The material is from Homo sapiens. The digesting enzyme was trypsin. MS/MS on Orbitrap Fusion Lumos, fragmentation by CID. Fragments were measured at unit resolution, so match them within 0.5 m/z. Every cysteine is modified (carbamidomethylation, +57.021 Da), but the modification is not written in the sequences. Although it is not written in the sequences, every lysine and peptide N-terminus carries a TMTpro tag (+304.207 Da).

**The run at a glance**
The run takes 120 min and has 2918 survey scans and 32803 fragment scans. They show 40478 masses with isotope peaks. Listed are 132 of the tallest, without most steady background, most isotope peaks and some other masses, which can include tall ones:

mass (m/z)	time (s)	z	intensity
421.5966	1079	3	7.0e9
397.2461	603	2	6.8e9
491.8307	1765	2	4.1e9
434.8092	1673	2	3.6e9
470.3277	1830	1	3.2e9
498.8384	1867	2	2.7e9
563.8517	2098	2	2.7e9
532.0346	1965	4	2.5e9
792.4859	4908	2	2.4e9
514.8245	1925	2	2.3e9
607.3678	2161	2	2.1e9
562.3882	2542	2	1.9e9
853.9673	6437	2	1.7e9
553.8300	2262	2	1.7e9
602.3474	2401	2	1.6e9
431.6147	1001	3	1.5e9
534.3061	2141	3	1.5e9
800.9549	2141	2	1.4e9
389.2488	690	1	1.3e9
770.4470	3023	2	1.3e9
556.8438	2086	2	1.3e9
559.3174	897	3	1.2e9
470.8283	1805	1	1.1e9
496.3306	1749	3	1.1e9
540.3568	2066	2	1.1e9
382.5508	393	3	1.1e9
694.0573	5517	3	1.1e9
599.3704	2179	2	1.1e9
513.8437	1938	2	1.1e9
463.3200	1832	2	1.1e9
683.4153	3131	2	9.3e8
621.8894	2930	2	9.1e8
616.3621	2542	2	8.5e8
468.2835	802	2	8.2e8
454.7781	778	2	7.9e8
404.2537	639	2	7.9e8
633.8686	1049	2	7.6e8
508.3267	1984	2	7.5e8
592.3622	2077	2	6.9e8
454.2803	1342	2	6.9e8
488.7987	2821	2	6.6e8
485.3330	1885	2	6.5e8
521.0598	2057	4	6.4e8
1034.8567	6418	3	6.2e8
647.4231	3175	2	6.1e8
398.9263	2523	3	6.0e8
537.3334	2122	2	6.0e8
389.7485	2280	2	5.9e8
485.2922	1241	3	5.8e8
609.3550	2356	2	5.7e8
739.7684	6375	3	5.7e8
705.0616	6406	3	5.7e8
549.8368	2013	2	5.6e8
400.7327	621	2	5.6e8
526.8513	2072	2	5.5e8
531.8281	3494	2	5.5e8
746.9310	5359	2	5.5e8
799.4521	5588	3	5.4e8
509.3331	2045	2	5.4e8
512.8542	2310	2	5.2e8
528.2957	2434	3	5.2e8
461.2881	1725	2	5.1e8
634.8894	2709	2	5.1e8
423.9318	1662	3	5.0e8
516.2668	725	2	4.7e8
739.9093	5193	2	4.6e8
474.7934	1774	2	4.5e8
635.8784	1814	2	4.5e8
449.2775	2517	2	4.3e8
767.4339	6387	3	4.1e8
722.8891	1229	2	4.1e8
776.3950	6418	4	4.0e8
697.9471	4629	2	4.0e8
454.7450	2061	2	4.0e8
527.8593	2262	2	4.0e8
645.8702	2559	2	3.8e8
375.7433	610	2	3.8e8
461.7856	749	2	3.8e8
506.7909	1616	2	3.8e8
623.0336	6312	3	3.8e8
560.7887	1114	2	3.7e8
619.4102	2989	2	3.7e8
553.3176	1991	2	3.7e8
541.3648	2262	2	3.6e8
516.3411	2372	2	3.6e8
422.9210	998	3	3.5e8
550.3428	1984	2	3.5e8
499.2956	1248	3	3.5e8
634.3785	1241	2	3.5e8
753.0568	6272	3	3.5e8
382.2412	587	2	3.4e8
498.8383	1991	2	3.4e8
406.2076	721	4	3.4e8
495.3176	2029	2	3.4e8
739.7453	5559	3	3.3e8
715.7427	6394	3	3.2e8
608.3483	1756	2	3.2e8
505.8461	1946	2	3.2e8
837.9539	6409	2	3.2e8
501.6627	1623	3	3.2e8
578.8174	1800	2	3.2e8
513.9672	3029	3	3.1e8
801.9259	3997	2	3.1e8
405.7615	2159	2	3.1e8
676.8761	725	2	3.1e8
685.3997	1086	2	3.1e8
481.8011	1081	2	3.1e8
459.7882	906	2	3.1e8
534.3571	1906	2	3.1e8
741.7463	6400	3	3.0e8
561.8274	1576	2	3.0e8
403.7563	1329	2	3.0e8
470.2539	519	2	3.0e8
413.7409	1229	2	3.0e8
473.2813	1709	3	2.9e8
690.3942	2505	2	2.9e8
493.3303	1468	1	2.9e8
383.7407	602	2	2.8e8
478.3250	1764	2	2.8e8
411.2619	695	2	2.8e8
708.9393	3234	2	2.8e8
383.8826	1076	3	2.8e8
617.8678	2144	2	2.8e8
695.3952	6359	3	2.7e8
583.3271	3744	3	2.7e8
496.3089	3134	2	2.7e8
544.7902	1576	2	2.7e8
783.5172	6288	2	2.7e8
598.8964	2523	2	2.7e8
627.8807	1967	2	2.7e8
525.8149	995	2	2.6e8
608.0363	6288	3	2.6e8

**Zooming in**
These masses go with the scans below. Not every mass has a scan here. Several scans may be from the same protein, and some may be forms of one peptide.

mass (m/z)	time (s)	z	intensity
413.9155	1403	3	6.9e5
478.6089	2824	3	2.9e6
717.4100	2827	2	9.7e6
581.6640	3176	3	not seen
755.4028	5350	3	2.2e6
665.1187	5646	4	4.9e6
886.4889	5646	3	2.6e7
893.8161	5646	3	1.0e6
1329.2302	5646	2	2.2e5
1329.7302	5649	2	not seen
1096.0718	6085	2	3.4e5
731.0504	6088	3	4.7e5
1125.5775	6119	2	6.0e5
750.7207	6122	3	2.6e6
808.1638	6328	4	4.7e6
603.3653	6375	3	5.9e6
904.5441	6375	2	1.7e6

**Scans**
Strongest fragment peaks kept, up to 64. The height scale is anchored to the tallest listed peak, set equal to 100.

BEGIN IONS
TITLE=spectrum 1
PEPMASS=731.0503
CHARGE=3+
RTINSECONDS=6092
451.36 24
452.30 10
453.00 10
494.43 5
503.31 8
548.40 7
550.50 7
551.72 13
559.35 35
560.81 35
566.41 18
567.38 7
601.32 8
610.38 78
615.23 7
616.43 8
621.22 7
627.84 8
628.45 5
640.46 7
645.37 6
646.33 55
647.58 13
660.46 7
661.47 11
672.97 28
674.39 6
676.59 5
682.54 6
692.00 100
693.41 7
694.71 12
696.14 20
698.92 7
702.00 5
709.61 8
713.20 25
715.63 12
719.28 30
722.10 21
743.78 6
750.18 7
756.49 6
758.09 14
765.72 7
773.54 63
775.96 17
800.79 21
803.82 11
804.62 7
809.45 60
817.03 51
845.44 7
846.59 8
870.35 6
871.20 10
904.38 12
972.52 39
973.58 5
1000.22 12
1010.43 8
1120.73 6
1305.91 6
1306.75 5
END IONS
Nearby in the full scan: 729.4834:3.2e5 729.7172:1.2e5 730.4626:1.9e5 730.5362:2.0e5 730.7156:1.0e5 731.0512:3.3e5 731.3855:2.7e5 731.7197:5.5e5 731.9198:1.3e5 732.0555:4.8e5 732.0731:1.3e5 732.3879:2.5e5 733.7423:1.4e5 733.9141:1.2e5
Potential peptides:
1. NLLQMTDVYYSPTSVR - 0.99
Protein: Protein HEG homolog 1 (HEG1, Q9ULI3)
What each peak is: 453.00 is b5^2, 503.31 is b6^2, 559.35 is y5, 560.81 is b7^2, 601.32 is b8-H2O^2, 610.38 is b8^2, 645.37 is b3, 646.33 is y6, 692.00 is b9^2, 756.49 is b4-NH3, 773.54 is b4 or b10^2, 809.45 is y7, 817.03 is b11^2, 972.52 is y8, 973.58 is y8 13C, 1000.22 is b15-H2O^2, 1120.73 is b7

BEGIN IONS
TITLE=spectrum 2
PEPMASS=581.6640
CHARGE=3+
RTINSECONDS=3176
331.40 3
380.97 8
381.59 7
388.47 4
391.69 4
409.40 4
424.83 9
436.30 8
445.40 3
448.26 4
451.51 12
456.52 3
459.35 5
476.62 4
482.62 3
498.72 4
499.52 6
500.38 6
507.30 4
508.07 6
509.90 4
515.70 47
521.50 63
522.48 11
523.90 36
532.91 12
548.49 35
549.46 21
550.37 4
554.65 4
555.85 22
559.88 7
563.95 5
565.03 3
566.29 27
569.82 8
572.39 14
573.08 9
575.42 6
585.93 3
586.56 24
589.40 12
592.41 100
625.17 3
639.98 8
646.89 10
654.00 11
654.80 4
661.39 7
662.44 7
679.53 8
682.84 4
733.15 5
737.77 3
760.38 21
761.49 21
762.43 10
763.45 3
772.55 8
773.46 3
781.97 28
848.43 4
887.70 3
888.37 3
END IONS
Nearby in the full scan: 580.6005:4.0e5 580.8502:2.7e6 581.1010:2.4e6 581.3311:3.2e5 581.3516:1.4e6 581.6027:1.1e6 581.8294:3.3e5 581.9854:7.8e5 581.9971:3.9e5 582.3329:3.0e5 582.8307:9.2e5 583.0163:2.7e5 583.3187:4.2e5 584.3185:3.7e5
Potential peptides:
1. SQQLSSELDK - 0.99
Protein: Protein Daple (CCDC88C, Q9P219)
What each peak is: 424.83 is b5^2, 451.51 is y1, 523.90 is b7-H2O^2, 532.91 is b7^2, 548.49 is y7^2, 566.29 is y2, 589.40 is b8^2, 646.89 is b9^2, 679.53 is y3, 761.49 is b4, 762.43 is b4 13C, 848.43 is b5

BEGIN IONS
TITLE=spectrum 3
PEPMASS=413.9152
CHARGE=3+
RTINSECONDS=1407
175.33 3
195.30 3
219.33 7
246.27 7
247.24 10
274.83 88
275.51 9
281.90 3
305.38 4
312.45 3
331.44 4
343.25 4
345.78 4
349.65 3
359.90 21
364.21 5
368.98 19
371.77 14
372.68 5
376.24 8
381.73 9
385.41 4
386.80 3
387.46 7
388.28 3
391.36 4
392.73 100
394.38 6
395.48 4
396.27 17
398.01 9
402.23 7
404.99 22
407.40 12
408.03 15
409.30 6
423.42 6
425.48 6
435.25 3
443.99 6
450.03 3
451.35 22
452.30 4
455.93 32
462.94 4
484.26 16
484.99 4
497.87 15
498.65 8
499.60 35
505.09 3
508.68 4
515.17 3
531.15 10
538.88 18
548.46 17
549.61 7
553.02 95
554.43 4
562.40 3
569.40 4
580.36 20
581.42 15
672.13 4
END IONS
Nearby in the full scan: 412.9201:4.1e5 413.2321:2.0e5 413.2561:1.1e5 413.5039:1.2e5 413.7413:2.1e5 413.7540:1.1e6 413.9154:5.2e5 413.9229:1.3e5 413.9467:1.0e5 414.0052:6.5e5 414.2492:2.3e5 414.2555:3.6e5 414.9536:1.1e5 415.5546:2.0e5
Potential peptides: no reliable match

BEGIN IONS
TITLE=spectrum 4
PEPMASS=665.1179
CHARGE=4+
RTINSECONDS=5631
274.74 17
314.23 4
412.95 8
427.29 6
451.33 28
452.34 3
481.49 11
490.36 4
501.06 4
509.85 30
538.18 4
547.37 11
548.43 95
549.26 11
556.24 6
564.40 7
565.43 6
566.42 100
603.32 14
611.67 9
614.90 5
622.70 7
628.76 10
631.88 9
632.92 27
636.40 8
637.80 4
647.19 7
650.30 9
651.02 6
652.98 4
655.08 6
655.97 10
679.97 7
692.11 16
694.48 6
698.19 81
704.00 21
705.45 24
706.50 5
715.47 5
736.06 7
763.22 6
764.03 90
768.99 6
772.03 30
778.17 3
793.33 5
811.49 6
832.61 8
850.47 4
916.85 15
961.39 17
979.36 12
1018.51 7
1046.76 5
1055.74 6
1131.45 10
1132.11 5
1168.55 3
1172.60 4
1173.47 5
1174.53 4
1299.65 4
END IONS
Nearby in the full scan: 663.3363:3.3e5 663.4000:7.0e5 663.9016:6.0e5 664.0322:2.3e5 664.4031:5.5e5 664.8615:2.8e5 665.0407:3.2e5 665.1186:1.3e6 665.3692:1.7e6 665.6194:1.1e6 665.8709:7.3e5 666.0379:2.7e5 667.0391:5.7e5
Potential peptides:
1. SEALPTDLPAPSAPDLTEPK - 0.90
Protein: Glucosidase 2 subunit beta (PRKCSH, P14314)
What each peak is: 274.74 is y2^2, 451.33 is y1, 452.34 is y1 13C, 509.85 is b7^2, 548.43 is y2, 549.26 is y2 13C, 564.40 is a3, 566.42 is b8^2, 650.30 is b10^2, 679.97 is y10^2, 705.45 is b4, 706.50 is b4 13C, 715.47 is y11^2, 764.03 is y12^2, 768.99 is b13-H2O^2, 778.17 is b13^2, 1018.51 is b7, 1055.74 is b18^2, 1131.45 is b8, 1299.65 is b10

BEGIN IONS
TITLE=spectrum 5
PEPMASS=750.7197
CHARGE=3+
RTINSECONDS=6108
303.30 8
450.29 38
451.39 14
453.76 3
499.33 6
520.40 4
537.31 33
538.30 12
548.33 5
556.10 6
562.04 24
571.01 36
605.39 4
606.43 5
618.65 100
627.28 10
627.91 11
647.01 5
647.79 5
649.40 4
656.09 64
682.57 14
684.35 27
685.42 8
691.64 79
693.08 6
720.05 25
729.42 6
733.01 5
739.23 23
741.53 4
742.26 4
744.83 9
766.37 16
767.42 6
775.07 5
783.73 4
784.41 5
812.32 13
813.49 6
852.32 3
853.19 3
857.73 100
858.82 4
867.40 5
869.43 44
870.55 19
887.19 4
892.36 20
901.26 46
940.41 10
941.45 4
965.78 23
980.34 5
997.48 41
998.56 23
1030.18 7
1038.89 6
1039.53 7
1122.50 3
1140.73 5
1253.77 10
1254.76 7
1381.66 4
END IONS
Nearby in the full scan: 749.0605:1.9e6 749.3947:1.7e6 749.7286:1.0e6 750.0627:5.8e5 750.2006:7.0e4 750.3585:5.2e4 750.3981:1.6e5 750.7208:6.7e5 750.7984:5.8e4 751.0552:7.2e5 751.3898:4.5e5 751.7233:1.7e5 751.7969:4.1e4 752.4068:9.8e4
Potential peptides:
1. NSLFTGDTLGAGQFSFQR - 0.99
Protein: Sec1 family domain-containing protein 1 (SCFD1, Q8WVM8)
What each peak is: 303.30 is y2, 450.29 is y3, 451.39 is y3 13C, 499.33 is y9^2, 537.31 is y4, 538.30 is y4 13C, 571.01 is b8^2, 606.43 is y11^2, 618.65 is b9-H2O^2, 627.28 is b9^2, 647.01 is b10-H2O^2, 656.09 is b10^2, 682.57 is b11-H2O^2, 684.35 is y5, 685.42 is y5 13C, 691.64 is b11^2, 720.05 is b12^2, 744.83 is prec-H2O^3, 766.37 is b4, 767.42 is b4 13C, 775.07 is b13-H2O^2, 812.32 is y6, 813.49 is y6 13C, 852.32 is y7-NH3, 857.73 is b14^2, 867.40 is b5, 869.43 is y7, 870.55 is y7 13C, 901.26 is b15^2, 940.41 is y8, 941.45 is y8 13C, 965.78 is b16-H2O^2, 997.48 is y9, 998.56 is y9 13C, 1039.53 is b7, 1122.50 is b8-H2O, 1253.77 is b9, 1254.76 is b9 13C, 1381.66 is b11

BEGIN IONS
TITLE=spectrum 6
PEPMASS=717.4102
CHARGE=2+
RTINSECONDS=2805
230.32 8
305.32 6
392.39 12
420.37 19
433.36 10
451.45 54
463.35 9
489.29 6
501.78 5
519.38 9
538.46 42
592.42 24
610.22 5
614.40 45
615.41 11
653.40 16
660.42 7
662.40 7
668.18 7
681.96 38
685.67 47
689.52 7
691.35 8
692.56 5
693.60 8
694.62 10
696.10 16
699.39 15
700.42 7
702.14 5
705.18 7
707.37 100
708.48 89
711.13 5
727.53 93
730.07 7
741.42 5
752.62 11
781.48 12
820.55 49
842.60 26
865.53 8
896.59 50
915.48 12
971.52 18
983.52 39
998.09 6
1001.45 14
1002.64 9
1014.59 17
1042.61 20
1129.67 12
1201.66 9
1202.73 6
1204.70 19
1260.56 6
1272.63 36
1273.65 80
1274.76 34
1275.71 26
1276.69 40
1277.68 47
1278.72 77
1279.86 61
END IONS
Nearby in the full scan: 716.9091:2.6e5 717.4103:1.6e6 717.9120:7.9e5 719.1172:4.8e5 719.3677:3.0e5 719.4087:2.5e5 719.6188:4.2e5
Potential peptides:
1. SAEDIYK - 0.85
Protein: Probable C-mannosyltransferase DPY19L4 (DPY19L4, Q7Z388)
What each peak is: 392.39 is b1, 433.36 is y1-H2O, 451.45 is y1, 463.35 is b2, 592.42 is b3, 614.40 is y2, 615.41 is y2 13C, 689.52 is b4-H2O, 707.37 is b4, 727.53 is y3, 820.55 is b5, 842.60 is y4, 971.52 is y5, 983.52 is b6, 1042.61 is y6

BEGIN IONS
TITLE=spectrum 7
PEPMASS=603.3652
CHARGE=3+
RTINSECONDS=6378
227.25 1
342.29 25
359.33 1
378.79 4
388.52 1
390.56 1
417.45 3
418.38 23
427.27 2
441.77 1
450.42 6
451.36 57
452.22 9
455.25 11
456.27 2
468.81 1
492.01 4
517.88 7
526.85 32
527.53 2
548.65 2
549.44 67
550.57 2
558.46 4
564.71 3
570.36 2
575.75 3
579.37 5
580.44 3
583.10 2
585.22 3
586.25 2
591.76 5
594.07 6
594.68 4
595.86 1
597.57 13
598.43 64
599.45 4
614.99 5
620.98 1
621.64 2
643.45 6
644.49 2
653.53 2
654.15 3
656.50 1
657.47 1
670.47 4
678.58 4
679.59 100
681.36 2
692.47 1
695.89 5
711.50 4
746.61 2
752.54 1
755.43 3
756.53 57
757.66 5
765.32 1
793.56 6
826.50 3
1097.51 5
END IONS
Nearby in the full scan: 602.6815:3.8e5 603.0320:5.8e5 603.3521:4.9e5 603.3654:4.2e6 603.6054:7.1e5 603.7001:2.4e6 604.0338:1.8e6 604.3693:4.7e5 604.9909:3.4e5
Potential peptides:
1. IPQLPEDLFK - 0.99
Protein: Exportin-4 (XPO4, Q9C0E2)
What each peak is: 418.38 is b1, 427.27 is b5^2, 451.36 is y1, 452.22 is y1 13C, 492.01 is b6^2, 517.88 is y6-H2O^2, 526.85 is y6^2, 549.44 is b7^2, 598.43 is y2, 599.45 is y2 13C, 643.45 is b3, 644.49 is b3 13C, 670.47 is b9-H2O^2, 679.59 is b9^2, 695.89 is y9^2, 711.50 is y3, 756.53 is b4, 757.66 is b4 13C, 826.50 is y4, 1097.51 is b7

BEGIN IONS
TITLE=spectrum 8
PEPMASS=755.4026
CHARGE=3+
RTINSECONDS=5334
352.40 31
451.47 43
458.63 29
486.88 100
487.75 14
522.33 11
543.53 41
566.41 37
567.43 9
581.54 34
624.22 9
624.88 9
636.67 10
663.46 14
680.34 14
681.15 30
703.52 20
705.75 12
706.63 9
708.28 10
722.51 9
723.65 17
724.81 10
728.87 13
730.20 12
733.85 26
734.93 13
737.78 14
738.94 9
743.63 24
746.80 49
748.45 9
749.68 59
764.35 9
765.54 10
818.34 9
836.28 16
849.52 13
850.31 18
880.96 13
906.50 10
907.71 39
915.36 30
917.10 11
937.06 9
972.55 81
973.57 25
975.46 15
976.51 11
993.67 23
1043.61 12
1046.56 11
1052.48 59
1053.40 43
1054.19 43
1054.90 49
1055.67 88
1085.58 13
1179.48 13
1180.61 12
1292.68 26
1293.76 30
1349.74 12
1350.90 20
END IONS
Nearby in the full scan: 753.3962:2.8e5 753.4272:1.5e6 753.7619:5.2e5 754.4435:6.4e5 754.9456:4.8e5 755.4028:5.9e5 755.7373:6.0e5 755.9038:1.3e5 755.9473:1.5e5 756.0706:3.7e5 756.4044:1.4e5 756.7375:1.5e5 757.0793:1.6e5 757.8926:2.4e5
Potential peptides:
1. SLGTWGSWIGPDHDK - 0.99
Protein: Glucosidase 2 subunit beta (PRKCSH, P14314)
What each peak is: 352.40 is y3^2, 451.47 is y1, 486.88 is y6^2, 543.53 is y7^2, 566.41 is y2, 567.43 is y2 13C, 636.67 is y8^2, 663.46 is b4, 680.34 is y9^2, 703.52 is y3, 708.28 is y10^2, 749.68 is prec-H2O^3, 818.34 is y4, 849.52 is b5, 850.31 is b13^2, 906.50 is b6, 907.71 is b14^2, 915.36 is y5, 937.06 is y14^2, 972.55 is y6, 973.57 is y6 13C, 993.67 is b7, 1085.58 is y7, 1179.48 is b8, 1292.68 is b9, 1349.74 is b10

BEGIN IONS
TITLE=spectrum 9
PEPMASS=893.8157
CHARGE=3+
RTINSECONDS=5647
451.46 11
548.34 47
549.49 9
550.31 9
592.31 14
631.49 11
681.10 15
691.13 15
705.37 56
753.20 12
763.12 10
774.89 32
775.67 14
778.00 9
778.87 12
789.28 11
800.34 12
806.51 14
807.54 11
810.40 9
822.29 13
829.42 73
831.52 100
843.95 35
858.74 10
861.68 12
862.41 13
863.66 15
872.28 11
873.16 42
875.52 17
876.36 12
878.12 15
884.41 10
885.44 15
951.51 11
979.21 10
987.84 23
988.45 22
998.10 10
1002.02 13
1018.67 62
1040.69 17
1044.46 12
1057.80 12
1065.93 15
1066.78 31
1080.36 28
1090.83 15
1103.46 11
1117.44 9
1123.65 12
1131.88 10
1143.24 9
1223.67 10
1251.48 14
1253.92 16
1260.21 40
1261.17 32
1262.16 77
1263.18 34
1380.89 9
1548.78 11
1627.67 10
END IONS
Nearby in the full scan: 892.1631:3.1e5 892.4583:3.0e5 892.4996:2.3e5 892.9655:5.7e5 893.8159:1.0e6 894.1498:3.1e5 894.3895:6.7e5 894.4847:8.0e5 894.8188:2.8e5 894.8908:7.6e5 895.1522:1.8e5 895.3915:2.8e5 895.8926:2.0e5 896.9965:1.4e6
Potential peptides: unknown

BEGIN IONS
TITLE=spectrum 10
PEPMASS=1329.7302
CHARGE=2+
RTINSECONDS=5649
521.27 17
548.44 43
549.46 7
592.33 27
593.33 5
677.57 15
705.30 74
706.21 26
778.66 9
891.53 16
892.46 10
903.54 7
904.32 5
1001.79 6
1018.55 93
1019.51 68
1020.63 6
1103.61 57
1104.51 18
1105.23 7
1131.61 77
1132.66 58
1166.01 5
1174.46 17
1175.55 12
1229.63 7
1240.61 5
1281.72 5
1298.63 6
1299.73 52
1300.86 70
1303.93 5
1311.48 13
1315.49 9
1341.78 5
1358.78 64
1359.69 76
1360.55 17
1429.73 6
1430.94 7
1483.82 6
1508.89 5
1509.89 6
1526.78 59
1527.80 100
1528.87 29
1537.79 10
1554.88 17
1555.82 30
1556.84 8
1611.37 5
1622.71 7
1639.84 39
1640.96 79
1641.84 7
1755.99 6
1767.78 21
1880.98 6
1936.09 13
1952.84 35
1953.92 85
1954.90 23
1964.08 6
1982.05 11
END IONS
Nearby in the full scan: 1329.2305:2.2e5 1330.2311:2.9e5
Potential peptides:
1. SEALPTDLPAPSAPDLTEPK isolated at M+1 - 0.99
Protein: Glucosidase 2 subunit beta (PRKCSH, P14314)
What each peak is: 521.27 is b2, 548.44 is y2, 549.46 is y2 13C, 592.33 is b3, 593.33 is b3 13C, 677.57 is y3 or a4, 705.30 is b4, 706.21 is b4 13C, 891.53 is y5, 892.46 is y5 13C, 903.54 is b6, 1018.55 is b7, 1019.51 is b7 13C, 1103.61 is y7, 1104.51 is y7 13C, 1131.61 is b8, 1132.66 is b8 13C, 1174.46 is y8, 1175.55 is y8 13C, 1281.72 is b10-H2O, 1299.73 is b10, 1341.78 is y10-NH3, 1358.78 is y10, 1429.73 is y11, 1483.82 is b12, 1508.89 is y12-H2O, 1509.89 is y12-NH3, 1526.78 is y12, 1537.79 is b13-NH3, 1554.88 is b13, 1639.84 is y13, 1936.09 is y16-NH3, 1952.84 is y16, 1964.08 is b17-NH3

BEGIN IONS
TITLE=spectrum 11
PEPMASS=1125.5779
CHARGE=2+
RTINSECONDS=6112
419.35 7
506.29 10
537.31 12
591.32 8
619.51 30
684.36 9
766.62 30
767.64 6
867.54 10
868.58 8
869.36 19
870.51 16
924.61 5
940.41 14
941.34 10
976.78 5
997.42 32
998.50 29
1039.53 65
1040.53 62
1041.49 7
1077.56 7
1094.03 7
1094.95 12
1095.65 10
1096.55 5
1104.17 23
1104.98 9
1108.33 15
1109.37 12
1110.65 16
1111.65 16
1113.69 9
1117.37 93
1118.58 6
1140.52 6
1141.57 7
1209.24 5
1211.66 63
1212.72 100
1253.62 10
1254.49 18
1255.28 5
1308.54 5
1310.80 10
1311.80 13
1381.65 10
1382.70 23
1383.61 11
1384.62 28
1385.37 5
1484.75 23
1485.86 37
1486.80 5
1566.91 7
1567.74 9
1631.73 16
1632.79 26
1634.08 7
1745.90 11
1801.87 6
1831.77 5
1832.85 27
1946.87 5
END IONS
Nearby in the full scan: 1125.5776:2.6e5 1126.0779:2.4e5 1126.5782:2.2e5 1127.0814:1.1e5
The same neutral mass as scan 5, at another charge and at about the same time. The peaks in common include that scan's b7, b9, b11, y4, y5, y7, y8 and y9.
Potential peptides:
1. NSLFTGDTLGAGQFSFQR - 0.99
Protein: Sec1 family domain-containing protein 1 (SCFD1, Q8WVM8)
What each peak is: 419.35 is b1, 506.29 is b2, 537.31 is y4, 591.32 is a3, 619.51 is b3, 684.36 is y5, 766.62 is b4, 767.64 is b4 13C, 867.54 is b5, 869.36 is y7, 924.61 is b6, 940.41 is y8, 941.34 is y8 13C, 997.42 is y9, 1039.53 is b7, 1110.65 is y10, 1140.52 is b8, 1211.66 is y11, 1253.62 is b9, 1308.54 is y12-H2O, 1310.80 is b10, 1381.65 is b11, 1484.75 is y14, 1566.91 is b13, 1631.73 is y15, 1831.77 is y17

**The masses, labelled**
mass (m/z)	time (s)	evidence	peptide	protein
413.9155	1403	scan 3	no label	-
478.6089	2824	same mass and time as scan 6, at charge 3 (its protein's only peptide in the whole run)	SAEDIYK	DPY19L4 (rests on one peptide)
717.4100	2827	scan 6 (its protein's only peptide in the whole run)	SAEDIYK	DPY19L4 (rests on one peptide)
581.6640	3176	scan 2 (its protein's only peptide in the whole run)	SQQLSSELDK	CCDC88C (rests on one peptide)
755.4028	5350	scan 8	SLGTWGSWIGPDHDK	PRKCSH
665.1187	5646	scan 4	SEALPTDLPAPSAPDLTEPK	PRKCSH
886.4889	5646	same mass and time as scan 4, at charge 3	SEALPTDLPAPSAPDLTEPK	PRKCSH
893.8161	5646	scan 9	no label	-
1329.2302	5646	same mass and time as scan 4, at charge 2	SEALPTDLPAPSAPDLTEPK	PRKCSH
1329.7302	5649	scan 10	SEALPTDLPAPSAPDLTEPK isolated at M+1	PRKCSH
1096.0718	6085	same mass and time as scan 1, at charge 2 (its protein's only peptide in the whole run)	NLLQMTDVYYSPTSVR	HEG1 (rests on one peptide)
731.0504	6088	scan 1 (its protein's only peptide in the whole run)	NLLQMTDVYYSPTSVR	HEG1 (rests on one peptide)
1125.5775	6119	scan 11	NSLFTGDTLGAGQFSFQR	SCFD1
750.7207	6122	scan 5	NSLFTGDTLGAGQFSFQR	SCFD1
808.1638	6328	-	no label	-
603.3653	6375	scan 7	IPQLPEDLFK	XPO4
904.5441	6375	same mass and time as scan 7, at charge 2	IPQLPEDLFK	XPO4

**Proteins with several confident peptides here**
- Scans 4, 8 and 10: 2 peptides of Glucosidase 2 subunit beta (PRKCSH, P14314). These scans cover residues 282-301 and 445-459 of its 528 residues.